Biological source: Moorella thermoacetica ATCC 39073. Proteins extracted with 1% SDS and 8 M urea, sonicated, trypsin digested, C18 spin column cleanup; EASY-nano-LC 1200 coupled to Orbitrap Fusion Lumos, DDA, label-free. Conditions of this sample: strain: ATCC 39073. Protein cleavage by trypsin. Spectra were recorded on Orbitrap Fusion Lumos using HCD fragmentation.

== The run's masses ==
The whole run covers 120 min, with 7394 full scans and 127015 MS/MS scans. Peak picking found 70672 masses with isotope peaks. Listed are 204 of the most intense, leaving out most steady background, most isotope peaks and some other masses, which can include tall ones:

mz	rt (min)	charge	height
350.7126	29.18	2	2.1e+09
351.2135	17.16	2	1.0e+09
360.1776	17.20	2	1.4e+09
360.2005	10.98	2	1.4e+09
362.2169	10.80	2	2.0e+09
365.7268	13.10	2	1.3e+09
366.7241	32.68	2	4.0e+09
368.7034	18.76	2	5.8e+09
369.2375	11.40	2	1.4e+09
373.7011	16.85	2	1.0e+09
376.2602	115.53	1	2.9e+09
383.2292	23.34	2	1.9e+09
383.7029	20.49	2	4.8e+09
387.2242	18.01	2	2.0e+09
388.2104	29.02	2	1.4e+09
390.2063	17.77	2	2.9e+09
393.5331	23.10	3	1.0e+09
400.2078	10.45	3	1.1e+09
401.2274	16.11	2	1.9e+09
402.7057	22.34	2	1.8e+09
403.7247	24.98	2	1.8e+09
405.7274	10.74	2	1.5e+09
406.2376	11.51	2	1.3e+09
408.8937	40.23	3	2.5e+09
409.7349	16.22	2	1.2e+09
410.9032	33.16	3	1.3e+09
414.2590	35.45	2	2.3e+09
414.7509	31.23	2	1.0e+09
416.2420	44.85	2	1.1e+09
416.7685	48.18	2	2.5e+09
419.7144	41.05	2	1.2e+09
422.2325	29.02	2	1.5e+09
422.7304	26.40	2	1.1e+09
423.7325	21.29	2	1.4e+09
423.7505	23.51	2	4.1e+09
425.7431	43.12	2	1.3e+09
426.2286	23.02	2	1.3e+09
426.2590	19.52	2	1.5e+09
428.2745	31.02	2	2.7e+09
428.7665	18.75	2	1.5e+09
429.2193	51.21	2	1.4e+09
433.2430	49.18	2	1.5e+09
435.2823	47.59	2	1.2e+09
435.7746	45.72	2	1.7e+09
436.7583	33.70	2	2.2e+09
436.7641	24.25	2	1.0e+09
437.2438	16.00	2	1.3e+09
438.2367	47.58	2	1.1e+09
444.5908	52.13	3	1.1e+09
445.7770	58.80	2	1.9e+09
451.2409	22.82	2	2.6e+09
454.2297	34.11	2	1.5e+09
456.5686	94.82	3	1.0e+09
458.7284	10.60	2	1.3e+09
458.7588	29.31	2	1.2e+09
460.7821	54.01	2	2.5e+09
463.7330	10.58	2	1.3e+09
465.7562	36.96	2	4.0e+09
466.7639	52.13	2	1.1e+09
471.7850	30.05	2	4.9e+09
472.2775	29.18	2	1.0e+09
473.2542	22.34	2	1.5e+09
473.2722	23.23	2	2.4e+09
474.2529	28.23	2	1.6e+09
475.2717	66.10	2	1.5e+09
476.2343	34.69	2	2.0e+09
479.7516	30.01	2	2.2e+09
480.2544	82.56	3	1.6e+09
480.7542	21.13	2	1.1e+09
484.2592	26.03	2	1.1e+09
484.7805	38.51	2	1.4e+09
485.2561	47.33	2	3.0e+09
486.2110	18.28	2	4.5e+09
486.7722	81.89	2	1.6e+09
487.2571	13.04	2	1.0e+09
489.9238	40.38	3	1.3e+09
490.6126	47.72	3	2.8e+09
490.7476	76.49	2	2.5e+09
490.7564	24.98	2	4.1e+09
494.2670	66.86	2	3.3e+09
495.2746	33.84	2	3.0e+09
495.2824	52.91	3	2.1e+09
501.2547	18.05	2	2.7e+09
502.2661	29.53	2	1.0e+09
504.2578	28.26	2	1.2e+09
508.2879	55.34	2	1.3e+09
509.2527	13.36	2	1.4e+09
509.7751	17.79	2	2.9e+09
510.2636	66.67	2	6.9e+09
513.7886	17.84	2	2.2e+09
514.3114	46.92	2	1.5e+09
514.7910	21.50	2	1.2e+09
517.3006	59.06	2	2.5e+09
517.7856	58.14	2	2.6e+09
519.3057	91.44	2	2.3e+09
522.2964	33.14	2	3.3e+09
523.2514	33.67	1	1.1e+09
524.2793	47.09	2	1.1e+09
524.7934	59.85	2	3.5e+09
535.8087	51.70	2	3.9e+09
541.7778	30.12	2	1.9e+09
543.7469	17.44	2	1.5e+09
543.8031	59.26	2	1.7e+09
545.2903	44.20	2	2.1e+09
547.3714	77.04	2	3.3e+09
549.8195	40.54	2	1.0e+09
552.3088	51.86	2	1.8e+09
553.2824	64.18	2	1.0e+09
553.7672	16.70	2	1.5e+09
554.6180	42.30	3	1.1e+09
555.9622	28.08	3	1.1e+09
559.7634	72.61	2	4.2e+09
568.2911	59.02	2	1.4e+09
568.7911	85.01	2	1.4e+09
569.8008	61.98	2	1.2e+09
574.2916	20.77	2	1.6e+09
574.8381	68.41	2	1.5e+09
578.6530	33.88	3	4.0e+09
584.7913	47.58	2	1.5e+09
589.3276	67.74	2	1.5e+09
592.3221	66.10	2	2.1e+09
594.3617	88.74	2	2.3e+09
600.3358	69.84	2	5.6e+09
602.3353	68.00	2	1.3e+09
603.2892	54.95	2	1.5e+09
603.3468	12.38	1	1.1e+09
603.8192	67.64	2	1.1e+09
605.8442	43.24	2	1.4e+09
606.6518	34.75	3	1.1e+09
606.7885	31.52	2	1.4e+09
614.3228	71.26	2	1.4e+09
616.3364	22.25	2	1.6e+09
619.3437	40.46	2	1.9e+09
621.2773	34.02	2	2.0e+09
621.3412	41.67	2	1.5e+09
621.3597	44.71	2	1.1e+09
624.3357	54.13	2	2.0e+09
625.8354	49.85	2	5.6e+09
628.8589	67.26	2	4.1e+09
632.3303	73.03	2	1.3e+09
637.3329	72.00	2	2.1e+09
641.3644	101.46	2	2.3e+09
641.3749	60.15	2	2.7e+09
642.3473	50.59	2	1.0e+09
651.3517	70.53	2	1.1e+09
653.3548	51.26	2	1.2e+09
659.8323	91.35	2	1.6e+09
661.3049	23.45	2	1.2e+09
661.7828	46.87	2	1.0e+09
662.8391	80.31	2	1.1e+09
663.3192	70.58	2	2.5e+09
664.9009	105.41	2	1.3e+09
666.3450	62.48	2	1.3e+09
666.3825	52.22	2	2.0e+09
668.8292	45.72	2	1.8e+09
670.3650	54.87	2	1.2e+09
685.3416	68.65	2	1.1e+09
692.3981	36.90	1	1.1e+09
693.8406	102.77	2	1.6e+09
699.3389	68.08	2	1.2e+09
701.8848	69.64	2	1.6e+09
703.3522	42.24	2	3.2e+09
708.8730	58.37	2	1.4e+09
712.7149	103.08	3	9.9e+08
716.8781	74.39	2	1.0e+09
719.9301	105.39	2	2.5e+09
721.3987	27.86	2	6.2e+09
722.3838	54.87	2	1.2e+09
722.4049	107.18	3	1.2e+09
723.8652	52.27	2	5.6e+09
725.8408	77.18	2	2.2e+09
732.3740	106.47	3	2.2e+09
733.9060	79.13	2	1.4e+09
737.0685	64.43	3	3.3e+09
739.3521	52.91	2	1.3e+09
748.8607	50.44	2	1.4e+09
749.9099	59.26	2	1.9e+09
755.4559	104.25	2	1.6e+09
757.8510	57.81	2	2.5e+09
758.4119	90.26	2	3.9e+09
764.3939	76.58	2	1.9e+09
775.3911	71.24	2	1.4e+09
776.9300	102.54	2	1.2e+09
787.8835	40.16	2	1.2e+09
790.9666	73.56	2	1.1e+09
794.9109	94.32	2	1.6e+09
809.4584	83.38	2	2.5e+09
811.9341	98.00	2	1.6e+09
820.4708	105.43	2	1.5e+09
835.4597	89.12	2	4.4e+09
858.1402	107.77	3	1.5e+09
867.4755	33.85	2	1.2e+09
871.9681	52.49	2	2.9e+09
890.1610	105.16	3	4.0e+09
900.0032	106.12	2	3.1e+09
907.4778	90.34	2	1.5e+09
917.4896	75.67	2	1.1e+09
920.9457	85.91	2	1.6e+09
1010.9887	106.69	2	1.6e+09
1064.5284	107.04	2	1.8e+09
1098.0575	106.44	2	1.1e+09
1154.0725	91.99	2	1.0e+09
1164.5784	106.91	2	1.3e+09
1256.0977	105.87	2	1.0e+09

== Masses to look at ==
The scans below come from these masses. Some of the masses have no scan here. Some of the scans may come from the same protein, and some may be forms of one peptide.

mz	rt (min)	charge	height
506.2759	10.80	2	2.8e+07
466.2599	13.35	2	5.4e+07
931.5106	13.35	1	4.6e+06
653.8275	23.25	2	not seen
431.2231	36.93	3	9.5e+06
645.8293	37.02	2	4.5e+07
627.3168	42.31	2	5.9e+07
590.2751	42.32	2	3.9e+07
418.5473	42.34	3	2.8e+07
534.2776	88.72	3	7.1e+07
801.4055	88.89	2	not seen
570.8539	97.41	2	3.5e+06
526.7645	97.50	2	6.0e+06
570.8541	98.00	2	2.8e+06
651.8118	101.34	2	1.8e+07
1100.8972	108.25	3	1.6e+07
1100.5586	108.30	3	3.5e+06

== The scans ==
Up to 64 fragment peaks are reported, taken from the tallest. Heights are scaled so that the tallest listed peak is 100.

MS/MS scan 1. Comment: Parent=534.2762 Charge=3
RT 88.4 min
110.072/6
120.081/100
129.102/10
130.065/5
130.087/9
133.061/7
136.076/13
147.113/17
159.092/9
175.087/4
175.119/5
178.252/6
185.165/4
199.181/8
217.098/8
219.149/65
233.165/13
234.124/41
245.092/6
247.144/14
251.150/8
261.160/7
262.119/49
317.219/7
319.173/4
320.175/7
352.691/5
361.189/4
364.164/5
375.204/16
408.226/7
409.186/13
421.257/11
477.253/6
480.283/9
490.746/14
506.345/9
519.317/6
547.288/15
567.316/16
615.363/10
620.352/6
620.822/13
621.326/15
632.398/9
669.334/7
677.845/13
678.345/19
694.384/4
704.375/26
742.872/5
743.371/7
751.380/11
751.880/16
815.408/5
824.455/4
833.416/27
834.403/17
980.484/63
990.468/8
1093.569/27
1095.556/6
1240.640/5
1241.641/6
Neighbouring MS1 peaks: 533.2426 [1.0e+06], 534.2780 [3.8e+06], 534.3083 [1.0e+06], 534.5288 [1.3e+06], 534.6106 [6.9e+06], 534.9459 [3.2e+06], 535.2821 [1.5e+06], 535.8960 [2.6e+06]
ID: VFNFLFEHSYGLK, 0.99
Protein: Uncharacterized protein (Moth_0366, Q2RLI9)
Fragment annotation: 120.08 is imm F; 219.15 is a2; 980.48 is y8; 262.12 is int(FN); 234.12 is int(FN-CO); 833.42 is y7; 1093.57 is y9; 704.38 is y6; 678.35 is y11 2+ isotope; 147.11 is y1; 375.20 is int(NFL); 567.32 is y5; 751.88 is y12 2+ isotope; 621.33 is y10 2+ isotope; 547.29 is y9 2+; 247.14 is b2; 490.75 is y8 2+; 409.19 is int(FNF); 233.17 is int(FL-CO); 136.08 is imm Y; 620.82 is y10 2+; 677.85 is y11 2+; 751.38 is y12 2+; 129.10 is y1-H2O; 130.09 is y1-NH3; 480.28 is y4; 317.22 is y3; 408.23 is int(FLF); 669.33 is y11-NH3 2+; 743.37 is y12-NH3 2+ isotope; 261.16 is int(FL); 110.07 is imm H; 1241.64 is y10 isotope; 1240.64 is y10; 815.41 is y7-H2O; 352.69 is y6 2+; 742.87 is y12-NH3 2+; 361.19 is b3

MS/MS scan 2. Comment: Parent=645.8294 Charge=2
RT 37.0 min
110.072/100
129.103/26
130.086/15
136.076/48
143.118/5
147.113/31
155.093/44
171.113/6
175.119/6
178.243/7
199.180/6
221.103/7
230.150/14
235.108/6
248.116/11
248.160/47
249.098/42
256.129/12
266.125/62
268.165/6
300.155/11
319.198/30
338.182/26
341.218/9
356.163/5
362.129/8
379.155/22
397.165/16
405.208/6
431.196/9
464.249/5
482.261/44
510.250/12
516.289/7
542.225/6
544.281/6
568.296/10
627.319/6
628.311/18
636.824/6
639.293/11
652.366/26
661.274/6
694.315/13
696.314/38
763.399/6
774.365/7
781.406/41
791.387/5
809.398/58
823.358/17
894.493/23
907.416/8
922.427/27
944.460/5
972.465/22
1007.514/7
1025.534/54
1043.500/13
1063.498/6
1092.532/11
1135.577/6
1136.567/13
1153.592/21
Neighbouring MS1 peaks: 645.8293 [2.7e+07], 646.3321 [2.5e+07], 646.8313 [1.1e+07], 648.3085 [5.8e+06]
ID: HQMLEGIYATK, 0.99
Protein: Uncharacterized protein (Moth_0366, Q2RLI9)
Fragment annotation: 110.07 is imm H; 266.13 is b2; 809.40 is b7; 1025.53 is y9; 136.08 is imm Y; 248.16 is y2; 482.26 is y4; 249.10 is b2-NH3; 781.41 is y7; 696.31 is b6; 147.11 is y1; 319.20 is y3; 652.37 is y6; 129.10 is y1-H2O; 894.49 is y8; 972.47 is b8; 379.16 is b3-H2O; 1153.59 is y10; 397.17 is b3; 130.09 is y1-NH3; 230.15 is y2-H2O; 1043.50 is b9; 1136.57 is y10-NH3; 510.25 is b4; 639.29 is b5; 248.12 is b2-H2O; 300.16 is int(LEG); 568.30 is y10-H2O 2+; 431.20 is int(MLEG); 1007.51 is y9-H2O; 763.40 is y7-H2O; 1135.58 is y10-H2O; 171.11 is int(GI); 636.82 is prec-H2O 2+; 235.11 is int(YA); 143.12 is int(GI-CO); 464.25 is y4-H2O; 944.46 is a8; 791.39 is b7-H2O

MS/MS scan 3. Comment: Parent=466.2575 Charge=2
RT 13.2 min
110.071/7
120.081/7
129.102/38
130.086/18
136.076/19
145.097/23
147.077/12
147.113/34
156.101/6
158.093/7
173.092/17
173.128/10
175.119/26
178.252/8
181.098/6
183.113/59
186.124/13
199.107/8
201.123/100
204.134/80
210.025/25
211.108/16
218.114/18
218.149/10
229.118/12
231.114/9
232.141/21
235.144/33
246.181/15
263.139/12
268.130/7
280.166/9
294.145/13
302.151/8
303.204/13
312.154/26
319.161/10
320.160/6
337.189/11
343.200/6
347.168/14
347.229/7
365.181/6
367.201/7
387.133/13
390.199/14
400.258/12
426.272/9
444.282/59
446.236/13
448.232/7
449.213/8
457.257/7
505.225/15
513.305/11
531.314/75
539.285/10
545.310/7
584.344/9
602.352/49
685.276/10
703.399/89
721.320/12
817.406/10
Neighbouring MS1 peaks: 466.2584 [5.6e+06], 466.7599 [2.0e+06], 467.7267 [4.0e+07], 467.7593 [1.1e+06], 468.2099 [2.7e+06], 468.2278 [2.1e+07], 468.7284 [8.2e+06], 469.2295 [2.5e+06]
ID: EVTASPTVK, 0.99
Protein: Uncharacterized protein (Moth_0366, Q2RLI9)
Fragment annotation: 201.12 is a2; 703.40 is y7; 531.31 is y5; 444.28 is y4; 602.35 is y6; 129.10 is y1-H2O; 147.11 is y1; 312.15 is b3-H2O; 145.10 is int(TA-CO); 130.09 is y1-NH3; 173.09 is int(TA); 211.11 is b2-H2O; 246.18 is y2; 229.12 is b2; 513.31 is y5-H2O; 584.34 is y6-H2O; 426.27 is y4-H2O; 199.11 is int(PT); 347.23 is y3; 457.26 is prec-H2O 2+; 181.10 is int(PT-H2O); 343.20 is y7-H2O 2+

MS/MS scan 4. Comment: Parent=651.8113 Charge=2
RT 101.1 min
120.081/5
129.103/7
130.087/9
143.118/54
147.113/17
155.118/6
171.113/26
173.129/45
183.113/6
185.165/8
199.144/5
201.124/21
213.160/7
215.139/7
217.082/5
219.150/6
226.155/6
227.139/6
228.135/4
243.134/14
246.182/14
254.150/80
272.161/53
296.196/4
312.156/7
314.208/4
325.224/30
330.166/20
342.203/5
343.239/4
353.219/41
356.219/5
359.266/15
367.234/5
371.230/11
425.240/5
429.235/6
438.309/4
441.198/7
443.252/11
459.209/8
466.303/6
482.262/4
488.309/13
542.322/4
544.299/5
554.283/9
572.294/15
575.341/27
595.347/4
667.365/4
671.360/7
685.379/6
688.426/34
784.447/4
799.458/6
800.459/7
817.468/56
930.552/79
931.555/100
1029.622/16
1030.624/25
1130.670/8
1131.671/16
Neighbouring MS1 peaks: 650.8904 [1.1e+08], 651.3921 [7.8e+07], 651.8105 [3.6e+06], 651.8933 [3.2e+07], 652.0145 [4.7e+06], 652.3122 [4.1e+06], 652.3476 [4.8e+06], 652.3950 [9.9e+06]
ID: VFNFLFEHSY, 0.60
Protein: Uncharacterized protein (Moth_0366, Q2RLI9), if the peptide is right
Fragment annotation: 219.15 is a2; 120.08 is imm F

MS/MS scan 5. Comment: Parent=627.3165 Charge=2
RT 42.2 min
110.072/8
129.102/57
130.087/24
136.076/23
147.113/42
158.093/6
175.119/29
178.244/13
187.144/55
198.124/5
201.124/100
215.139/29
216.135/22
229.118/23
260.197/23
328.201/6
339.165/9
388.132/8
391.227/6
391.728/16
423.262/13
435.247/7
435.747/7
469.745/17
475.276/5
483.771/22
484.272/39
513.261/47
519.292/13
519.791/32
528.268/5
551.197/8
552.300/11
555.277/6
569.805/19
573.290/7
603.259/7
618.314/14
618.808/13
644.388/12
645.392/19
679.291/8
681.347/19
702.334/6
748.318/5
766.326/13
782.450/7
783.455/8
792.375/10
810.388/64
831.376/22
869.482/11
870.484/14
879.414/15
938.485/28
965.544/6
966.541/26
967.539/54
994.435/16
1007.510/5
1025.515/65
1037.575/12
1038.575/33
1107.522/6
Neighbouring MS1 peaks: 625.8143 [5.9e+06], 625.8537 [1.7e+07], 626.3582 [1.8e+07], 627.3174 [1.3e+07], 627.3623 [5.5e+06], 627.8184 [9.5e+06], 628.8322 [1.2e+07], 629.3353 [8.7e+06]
ID: DLSKEEEYLK, 0.99
Protein: Uncharacterized protein (Moth_0366, Q2RLI9)
Fragment annotation: 201.12 is a2; 1025.52 is y8; 810.39 is y6; 129.10 is y1-H2O; 513.26 is y8 2+; 147.11 is y1; 938.49 is y7; 130.09 is y1-NH3; 136.08 is imm Y; 229.12 is b2; 260.20 is y2; 216.14 is int(SK); 831.38 is b7; 569.81 is y9 2+; 681.35 is y5; 469.75 is y7 2+; 994.44 is b8; 618.31 is prec-H2O 2+; 618.81 is prec-NH3 2+; 423.26 is y3; 552.30 is y4; 792.38 is y6-H2O; 551.20 is int(EEEY); 573.29 is b5; 1107.52 is b9; 555.28 is b5-H2O; 702.33 is b6; 198.12 is int(SK-H2O); 1007.51 is y8-H2O

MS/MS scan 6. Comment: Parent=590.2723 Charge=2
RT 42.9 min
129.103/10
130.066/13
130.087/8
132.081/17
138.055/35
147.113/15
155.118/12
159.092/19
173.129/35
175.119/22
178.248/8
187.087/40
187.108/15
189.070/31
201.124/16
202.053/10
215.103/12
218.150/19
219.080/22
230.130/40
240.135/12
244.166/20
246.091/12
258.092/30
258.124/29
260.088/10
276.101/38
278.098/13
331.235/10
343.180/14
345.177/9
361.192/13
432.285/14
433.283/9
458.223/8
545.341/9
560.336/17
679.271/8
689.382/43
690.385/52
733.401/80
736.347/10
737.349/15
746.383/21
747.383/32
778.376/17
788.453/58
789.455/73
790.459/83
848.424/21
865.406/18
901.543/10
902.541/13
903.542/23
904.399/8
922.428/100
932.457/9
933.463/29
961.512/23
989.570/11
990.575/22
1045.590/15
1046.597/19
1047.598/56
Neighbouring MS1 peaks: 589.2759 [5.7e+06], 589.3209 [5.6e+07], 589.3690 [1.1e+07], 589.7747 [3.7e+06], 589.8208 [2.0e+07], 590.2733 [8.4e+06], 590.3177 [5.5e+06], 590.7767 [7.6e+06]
ID: AWGSGSENFPK, 0.90
Protein: Uncharacterized protein (Moth_0366, Q2RLI9)
Fragment annotation: 922.43 is y9; 230.13 is a2; 258.12 is b2; 244.17 is y2; 159.09 is imm W; 865.41 is y8; 778.38 is y7; 147.11 is y1; 129.10 is y1-H2O; 130.09 is y1-NH3
Likely interfering peptide: MGSIVEQTIAK (2+, m/z 588.82): 189.07 is b2; 218.15 is y2; 276.10 is b3; 331.24 is y3; 432.29 is y4; 689.38 is y6; 788.45 is y7; 901.54 is y8; 1045.59 is y10

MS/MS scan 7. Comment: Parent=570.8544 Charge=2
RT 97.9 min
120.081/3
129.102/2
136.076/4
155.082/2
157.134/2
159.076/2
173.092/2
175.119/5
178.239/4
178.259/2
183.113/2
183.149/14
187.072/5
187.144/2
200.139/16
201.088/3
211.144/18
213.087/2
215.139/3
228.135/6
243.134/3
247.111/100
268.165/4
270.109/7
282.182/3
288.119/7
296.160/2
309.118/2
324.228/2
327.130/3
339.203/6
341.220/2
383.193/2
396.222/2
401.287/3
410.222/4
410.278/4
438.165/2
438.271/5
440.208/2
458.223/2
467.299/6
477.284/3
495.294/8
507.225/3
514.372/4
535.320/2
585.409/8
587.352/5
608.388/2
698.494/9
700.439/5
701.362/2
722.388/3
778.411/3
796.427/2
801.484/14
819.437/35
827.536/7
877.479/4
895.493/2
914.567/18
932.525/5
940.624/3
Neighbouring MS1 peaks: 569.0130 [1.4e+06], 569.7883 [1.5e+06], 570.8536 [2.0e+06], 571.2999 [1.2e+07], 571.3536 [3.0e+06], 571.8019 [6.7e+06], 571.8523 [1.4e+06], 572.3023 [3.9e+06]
ID: EALELAIILR, 0.90
Protein: Uncharacterized protein (Moth_0366, Q2RLI9)
Fragment annotation: 698.49 is y6; 585.41 is y5; 827.54 is y7; 175.12 is y1; 514.37 is y4; 201.09 is b2; 940.62 is y8; 401.29 is y3; 173.09 is a2; 296.16 is b3-H2O

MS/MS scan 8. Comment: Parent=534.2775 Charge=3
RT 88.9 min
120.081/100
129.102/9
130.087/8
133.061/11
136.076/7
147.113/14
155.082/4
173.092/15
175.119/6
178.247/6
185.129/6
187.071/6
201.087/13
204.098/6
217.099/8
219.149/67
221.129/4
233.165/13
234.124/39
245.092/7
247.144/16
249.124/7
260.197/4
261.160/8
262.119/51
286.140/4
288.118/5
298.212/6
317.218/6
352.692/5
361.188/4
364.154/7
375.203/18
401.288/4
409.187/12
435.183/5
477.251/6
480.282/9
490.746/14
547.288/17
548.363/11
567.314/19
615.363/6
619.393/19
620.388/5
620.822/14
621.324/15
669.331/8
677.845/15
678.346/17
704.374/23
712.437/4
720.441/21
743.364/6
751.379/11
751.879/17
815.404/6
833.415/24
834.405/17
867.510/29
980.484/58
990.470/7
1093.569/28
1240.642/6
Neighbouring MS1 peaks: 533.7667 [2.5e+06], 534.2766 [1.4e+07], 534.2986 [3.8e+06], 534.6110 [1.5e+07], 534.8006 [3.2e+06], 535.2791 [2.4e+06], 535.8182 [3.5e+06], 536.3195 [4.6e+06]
Same precursor as scan 1 and at about the same time. Recurring here: scan 1's y8, y8 2+, y9, y9 2+, y10, y10 2+, y11 2+ and y12 2+.
ID: VFNFLFEHSYGLK, 0.99
Protein: Uncharacterized protein (Moth_0366, Q2RLI9)
Fragment annotation: 120.08 is imm F; 219.15 is a2; 980.48 is y8; 262.12 is int(FN); 234.12 is int(FN-CO); 1093.57 is y9; 833.42 is y7; 704.37 is y6; 567.31 is y5; 375.20 is int(NFL); 751.88 is y12 2+ isotope; 547.29 is y9 2+; 678.35 is y11 2+ isotope; 247.14 is b2; 621.32 is y10 2+ isotope; 677.85 is y11 2+; 620.82 is y10 2+; 147.11 is y1; 490.75 is y8 2+; 233.17 is int(FL-CO); 409.19 is int(FNF); 751.38 is y12 2+; 129.10 is y1-H2O; 480.28 is y4; 130.09 is y1-NH3; 261.16 is int(FL); 669.33 is y11-NH3 2+; 136.08 is imm Y; 317.22 is y3; 1240.64 is y10; 815.40 is y7-H2O; 352.69 is y6 2+; 361.19 is b3; 260.20 is y2
Likely interfering peptide: AEFTAFLLR (2+, m/z 534.30): 175.12 is y1; 201.09 is b2; 401.29 is y3; 619.39 is y5; 720.44 is y6; 867.51 is y7

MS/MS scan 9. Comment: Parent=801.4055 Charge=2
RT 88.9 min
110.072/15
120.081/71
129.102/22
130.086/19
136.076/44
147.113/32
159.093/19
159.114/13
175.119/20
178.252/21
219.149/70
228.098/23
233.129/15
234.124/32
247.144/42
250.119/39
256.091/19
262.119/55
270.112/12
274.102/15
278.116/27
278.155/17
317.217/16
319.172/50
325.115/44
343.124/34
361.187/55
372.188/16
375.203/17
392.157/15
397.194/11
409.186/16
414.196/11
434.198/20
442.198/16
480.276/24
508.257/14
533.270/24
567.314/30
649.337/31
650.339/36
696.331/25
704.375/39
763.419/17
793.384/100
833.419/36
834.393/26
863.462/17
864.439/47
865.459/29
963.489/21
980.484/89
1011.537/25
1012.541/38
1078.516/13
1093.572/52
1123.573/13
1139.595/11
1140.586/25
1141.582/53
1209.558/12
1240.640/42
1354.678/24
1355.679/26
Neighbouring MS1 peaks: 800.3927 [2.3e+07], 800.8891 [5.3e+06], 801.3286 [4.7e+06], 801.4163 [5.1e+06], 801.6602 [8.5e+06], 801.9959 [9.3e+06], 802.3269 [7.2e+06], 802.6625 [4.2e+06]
ID: VFNFLFEHSYGLK with an M+1 precursor, 0.90
Protein: Uncharacterized protein (Moth_0366, Q2RLI9)
Fragment annotation: 980.48 is y8; 120.08 is imm F; 219.15 is a2; 361.19 is b3; 1093.57 is y9; 136.08 is imm Y; 1240.64 is y10; 247.14 is b2; 704.38 is y6; 833.42 is y7; 147.11 is y1; 567.31 is y5; 1355.68 is y11 isotope; 1354.68 is y11; 129.10 is y1-H2O; 130.09 is y1-NH3; 375.20 is int(NFL); 409.19 is int(FNF); 317.22 is y3; 110.07 is imm H; 508.26 is b4

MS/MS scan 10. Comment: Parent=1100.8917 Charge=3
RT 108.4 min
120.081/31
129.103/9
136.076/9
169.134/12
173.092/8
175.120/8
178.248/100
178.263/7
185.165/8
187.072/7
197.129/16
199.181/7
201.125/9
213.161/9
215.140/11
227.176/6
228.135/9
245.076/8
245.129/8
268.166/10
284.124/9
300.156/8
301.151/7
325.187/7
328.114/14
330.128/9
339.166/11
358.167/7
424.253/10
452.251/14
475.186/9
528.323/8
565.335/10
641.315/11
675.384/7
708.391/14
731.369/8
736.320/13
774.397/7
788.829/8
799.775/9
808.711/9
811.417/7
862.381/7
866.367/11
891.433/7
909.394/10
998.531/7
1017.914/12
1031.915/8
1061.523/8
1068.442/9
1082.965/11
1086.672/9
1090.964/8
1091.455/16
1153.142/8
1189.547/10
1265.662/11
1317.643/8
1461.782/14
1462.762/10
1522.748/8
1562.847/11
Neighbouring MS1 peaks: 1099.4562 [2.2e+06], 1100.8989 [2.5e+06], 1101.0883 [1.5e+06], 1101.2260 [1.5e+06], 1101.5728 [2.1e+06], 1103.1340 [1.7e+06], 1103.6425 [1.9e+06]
ID: EDISYQITDQGLNFITPVSEEVISFVLDK with an M+1 precursor, 0.85
Protein: Uncharacterized protein (Moth_0366, Q2RLI9)
Fragment annotation: 120.08 is imm F; 1461.78 is y13; 708.39 is y6; 736.32 is b6; 1562.85 is y14; 1265.66 is y11; 1462.76 is y26-H2O 2+; 136.08 is imm Y; 129.10 is y1-H2O; 245.08 is b2; 358.17 is b3

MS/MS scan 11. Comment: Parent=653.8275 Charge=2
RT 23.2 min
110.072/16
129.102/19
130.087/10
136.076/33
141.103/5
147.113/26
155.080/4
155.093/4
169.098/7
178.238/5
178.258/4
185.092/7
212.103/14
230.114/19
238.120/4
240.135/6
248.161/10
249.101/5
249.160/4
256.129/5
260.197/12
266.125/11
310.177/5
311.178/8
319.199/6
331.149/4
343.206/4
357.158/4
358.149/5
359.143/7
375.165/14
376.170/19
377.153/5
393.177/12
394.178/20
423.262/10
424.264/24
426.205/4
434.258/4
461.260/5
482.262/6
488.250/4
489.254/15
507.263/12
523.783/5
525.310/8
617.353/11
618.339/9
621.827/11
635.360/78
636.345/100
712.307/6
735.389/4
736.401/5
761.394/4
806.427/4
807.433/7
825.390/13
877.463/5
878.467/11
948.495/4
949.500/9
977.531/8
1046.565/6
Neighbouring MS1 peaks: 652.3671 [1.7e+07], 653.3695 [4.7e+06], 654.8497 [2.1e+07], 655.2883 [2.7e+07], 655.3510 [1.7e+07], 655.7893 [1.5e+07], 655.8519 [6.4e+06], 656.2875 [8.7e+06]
Against scan 2, this peptide measures about 16.00 Da heavier. The peaks in common include that scan's b2, y1, y2, y3 and y4. Moved by the same mass: that scan's b6 to 712.31, b7 to 825.39.
ID: HQM[Oxidation]LEGIYATK, 0.99
Protein: Uncharacterized protein (Moth_0366, Q2RLI9)
Fragment annotation: 136.08 is imm Y; 147.11 is y1; 129.10 is y1-H2O; 110.07 is imm H; 825.39 is b7; 266.13 is b2; 621.83 is prec-CH4SO 2+; 248.16 is y2; 130.09 is y1-NH3; 977.53 is y9-CH4SO; 319.20 is y3; 482.26 is y4; 712.31 is b6; 877.46 is y8-NH3; 249.10 is b2-NH3; 761.39 is b7-CH4SO

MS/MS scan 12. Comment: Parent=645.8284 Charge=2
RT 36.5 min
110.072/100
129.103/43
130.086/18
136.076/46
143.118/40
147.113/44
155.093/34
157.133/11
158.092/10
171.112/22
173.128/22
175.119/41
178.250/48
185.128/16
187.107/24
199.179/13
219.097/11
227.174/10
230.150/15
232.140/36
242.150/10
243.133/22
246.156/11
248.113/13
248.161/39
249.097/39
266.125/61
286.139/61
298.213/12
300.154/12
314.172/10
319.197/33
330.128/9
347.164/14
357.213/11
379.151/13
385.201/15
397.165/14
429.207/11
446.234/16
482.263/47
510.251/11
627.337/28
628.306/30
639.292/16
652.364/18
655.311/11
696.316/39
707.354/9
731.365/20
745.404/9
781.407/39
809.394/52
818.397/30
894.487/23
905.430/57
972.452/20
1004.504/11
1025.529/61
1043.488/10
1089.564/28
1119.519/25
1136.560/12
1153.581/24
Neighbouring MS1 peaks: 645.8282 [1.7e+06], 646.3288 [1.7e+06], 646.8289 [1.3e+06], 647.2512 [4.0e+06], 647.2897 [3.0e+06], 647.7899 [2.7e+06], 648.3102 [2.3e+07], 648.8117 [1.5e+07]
The same precursor as scan 2 and at about the same time. The peaks in common include scan 2's y2, y3, y4, y6, y7, y8, y9 and y10.
ID: HQMLEGIYATK, 0.99
Protein: Uncharacterized protein (Moth_0366, Q2RLI9)
Fragment annotation: 110.07 is imm H; 266.13 is b2; 1025.53 is y9; 809.39 is b7; 482.26 is y4; 136.08 is imm Y; 147.11 is y1; 129.10 is y1-H2O; 143.12 is int(GI-CO); 781.41 is y7; 248.16 is y2; 249.10 is b2-NH3; 696.32 is b6; 319.20 is y3; 1153.58 is y10; 894.49 is y8; 171.11 is int(GI); 243.13 is int(LE); 972.45 is b8; 130.09 is y1-NH3; 652.36 is y6; 639.29 is b5; 230.15 is y2-H2O; 397.17 is b3; 248.11 is b2-H2O; 379.15 is b3-H2O; 300.15 is int(LEG); 1136.56 is y10-NH3; 510.25 is b4; 1043.49 is b9

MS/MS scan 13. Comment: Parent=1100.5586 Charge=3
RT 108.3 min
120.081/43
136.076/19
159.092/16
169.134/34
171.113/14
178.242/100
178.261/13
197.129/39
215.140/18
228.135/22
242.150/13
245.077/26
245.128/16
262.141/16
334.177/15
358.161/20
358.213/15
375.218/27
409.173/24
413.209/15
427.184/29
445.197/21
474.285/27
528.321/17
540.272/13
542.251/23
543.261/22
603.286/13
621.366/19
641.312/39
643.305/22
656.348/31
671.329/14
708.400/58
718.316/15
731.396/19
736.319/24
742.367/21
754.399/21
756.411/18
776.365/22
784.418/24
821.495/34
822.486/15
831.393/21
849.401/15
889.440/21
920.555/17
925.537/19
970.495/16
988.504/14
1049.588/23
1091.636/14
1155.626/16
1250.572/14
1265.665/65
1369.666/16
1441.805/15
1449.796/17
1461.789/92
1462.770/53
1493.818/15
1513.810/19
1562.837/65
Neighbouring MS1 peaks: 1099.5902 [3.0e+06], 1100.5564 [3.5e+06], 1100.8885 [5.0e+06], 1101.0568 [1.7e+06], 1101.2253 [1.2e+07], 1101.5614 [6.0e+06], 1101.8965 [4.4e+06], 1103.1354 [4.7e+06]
ID: EDISYQITDQGLNFITPVSEEVISFVLDK, 0.99
Protein: Uncharacterized protein (Moth_0366, Q2RLI9)
Fragment annotation: 1461.79 is y13; 1265.67 is y11; 1562.84 is y14; 708.40 is y6; 1462.77 is y26-H2O 2+; 120.08 is imm F; 197.13 is int(PV); 641.31 is int(PVSEEV); 169.13 is int(PV-CO); 427.18 is b4-H2O; 474.29 is y4; 375.22 is y3; 245.08 is b2; 736.32 is b6; 542.25 is int(PVSEE); 1049.59 is y9; 228.14 is int(LN); 445.20 is b4; 831.39 is b7-H2O; 358.16 is b3; 136.08 is imm Y; 621.37 is y5; 731.40 is y13 2+; 215.14 is int(IT); 920.56 is y8; 262.14 is y2; 849.40 is b7; 334.18 is int(SFV); 718.32 is b6-H2O; 171.11 is int(GL); 1250.57 is b11; 242.15 is int(QI)

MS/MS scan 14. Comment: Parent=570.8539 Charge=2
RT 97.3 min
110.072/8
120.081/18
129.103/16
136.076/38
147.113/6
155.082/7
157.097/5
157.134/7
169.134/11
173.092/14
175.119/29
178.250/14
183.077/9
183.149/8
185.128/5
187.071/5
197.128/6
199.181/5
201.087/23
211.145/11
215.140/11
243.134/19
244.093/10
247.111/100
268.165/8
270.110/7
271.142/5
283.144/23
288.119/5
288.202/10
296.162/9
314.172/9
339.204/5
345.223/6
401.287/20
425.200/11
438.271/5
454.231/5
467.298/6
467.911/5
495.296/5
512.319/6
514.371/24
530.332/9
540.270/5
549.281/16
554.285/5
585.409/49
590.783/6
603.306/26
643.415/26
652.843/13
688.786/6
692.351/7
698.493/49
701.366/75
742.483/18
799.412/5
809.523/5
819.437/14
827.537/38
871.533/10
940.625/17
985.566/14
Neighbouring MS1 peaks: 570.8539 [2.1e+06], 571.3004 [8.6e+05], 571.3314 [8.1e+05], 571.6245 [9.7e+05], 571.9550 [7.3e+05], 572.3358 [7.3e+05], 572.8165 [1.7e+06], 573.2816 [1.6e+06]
The same precursor as scan 7. Recurring here: scan 7's b2, y1, y3, y4, y5, y6, y7 and y8.
ID: EALELAIILR, 0.99
Protein: Uncharacterized protein (Moth_0366, Q2RLI9)
Fragment annotation: 698.49 is y6; 585.41 is y5; 827.54 is y7; 175.12 is y1; 514.37 is y4; 201.09 is b2; 401.29 is y3; 940.63 is y8; 173.09 is a2; 425.20 is b4-H2O; 288.20 is y2; 314.17 is b3; 183.08 is b2-H2O; 296.16 is b3-H2O; 809.52 is y7-H2O

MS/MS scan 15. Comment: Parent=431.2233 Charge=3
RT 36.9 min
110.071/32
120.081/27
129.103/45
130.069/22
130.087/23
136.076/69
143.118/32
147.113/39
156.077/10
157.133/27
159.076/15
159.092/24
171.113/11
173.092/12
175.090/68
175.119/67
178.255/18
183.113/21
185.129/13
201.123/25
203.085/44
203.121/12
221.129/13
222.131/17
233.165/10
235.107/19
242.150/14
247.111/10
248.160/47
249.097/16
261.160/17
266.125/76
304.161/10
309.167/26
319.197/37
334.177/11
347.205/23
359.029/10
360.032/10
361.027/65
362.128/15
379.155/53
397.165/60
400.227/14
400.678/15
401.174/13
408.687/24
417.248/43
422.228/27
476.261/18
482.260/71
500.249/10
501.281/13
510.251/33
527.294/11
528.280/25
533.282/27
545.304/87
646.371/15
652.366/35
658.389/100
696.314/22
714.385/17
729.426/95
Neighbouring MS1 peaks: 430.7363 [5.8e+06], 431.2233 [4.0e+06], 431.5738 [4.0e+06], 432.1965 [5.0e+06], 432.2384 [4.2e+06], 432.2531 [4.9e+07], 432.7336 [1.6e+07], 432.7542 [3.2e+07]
ID: HQMLEGIYATK with an M+1 precursor, 0.99
Protein: Uncharacterized protein (Moth_0366, Q2RLI9)
Fragment annotation: 266.13 is b2; 482.26 is y4; 136.08 is imm Y; 397.17 is b3; 379.16 is b3-H2O; 248.16 is y2; 129.10 is y1-H2O; 147.11 is y1; 319.20 is y3; 652.37 is y6; 510.25 is b4; 110.07 is imm H; 130.09 is y1-NH3; 696.31 is b6; 249.10 is b2-NH3; 334.18 is int(GIY)

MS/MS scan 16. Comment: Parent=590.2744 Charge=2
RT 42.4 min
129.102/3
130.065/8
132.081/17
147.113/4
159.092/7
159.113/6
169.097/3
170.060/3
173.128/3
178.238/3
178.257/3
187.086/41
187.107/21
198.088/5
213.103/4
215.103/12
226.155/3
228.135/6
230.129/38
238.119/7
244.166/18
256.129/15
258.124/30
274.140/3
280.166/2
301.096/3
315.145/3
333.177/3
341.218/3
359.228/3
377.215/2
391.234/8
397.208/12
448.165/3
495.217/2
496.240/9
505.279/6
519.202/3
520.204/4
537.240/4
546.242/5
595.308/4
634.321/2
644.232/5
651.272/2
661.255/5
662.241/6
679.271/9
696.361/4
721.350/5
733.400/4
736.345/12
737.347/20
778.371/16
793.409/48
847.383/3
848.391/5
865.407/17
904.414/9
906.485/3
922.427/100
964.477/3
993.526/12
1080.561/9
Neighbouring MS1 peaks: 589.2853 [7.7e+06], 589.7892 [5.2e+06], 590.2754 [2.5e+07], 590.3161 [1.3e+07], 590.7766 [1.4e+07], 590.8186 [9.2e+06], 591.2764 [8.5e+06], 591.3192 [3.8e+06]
Same precursor as scan 6. Recurring here: that scan's b2, y1, y2, y7, y8 and y9.
ID: AWGSGSENFPK, 0.99
Protein: Uncharacterized protein (Moth_0366, Q2RLI9)
Fragment annotation: 922.43 is y9; 230.13 is a2; 258.12 is b2; 244.17 is y2; 865.41 is y8; 778.37 is y7; 904.41 is y9-H2O; 391.23 is y3; 159.09 is imm W; 505.28 is y4; 721.35 is y6; 546.24 is y10-NH3 2+; 147.11 is y1; 129.10 is y1-H2O; 315.15 is b3; 226.16 is y2-H2O; 634.32 is y5
Likely interfering peptide: VSSLPTVYGEK (2+, m/z 590.32): 187.11 is b2; 274.14 is b3; 333.18 is y3; 496.24 is y4; 595.31 is y5; 696.36 is y6; 793.41 is y7; 993.53 is y9; 1080.56 is y10

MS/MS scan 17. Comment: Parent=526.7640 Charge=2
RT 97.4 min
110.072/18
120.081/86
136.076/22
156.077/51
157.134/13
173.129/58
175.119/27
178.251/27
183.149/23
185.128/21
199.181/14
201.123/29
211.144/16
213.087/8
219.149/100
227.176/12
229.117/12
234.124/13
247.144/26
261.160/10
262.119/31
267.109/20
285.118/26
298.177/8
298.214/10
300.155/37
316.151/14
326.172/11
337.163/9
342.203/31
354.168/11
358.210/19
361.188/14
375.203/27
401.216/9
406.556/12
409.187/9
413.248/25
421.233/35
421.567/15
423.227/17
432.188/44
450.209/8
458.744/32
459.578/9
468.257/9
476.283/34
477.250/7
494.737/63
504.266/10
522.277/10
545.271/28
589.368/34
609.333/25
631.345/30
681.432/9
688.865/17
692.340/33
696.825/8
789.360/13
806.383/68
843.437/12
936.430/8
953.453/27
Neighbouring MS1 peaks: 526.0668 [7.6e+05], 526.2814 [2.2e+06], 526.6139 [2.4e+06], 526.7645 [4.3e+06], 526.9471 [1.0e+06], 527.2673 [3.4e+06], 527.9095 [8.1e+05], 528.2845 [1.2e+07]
Compared with scan 1, the neutral mass is about 548.29 Da lighter. Recurring here: scan 1's b2 and b3. Moved by the same mass: scan 1's y6 to 156.08 (y1 here), y7 to 285.12 (y2 here), y8 to 432.19 (y3 here), y9 to 545.27 (y4 here), y10 to 692.34 (y5 here).
ID: VFNFLFEH, 0.99
Protein: Uncharacterized protein (Moth_0366, Q2RLI9)
Fragment annotation: 219.15 is a2; 120.08 is imm F; 806.38 is y6; 156.08 is y1; 432.19 is y3; 692.34 is y5; 545.27 is y4; 375.20 is int(NFL); 953.45 is y7; 285.12 is y2; 247.14 is b2; 267.11 is y2-H2O; 110.07 is imm H; 361.19 is b3; 789.36 is y6-NH3; 409.19 is int(FNF); 936.43 is y7-NH3

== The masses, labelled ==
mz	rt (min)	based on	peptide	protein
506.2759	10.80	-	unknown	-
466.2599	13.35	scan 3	EVTASPTVK	Uncharacterized protein (Q2RLI9)
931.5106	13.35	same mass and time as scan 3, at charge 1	EVTASPTVK	Uncharacterized protein (Q2RLI9)
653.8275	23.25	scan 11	HQM[Oxidation]LEGIYATK	Uncharacterized protein (Q2RLI9)
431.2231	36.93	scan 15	HQMLEGIYATK with an M+1 precursor	Uncharacterized protein (Q2RLI9)
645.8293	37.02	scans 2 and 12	HQMLEGIYATK	Uncharacterized protein (Q2RLI9)
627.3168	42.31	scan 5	DLSKEEEYLK	Uncharacterized protein (Q2RLI9)
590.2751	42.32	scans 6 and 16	AWGSGSENFPK	Uncharacterized protein (Q2RLI9)
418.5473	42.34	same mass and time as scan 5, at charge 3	DLSKEEEYLK	Uncharacterized protein (Q2RLI9)
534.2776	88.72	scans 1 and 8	VFNFLFEHSYGLK	Uncharacterized protein (Q2RLI9)
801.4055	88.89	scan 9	VFNFLFEHSYGLK with an M+1 precursor	Uncharacterized protein (Q2RLI9)
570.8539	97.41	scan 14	EALELAIILR	Uncharacterized protein (Q2RLI9)
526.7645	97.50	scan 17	VFNFLFEH	Uncharacterized protein (Q2RLI9)
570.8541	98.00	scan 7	EALELAIILR	Uncharacterized protein (Q2RLI9)
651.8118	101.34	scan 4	VFNFLFEHSY (uncertain)	Uncharacterized protein (Q2RLI9), if the peptide is right
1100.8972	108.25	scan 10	EDISYQITDQGLNFITPVSEEVISFVLDK with an M+1 precursor	Uncharacterized protein (Q2RLI9)
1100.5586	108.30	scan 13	EDISYQITDQGLNFITPVSEEVISFVLDK	Uncharacterized protein (Q2RLI9)

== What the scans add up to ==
- Scans 1, 2, 3, 5, 6, 7, 8, 9, 10, 11, 12, 13, 14, 15, 16 and 17: 8 peptides of Uncharacterized protein (Moth_0366, Q2RLI9). These scans cover residues 204-213, 221-250, 261-302 and 310-320 of its 323 residues. Scan 4 may belong here too.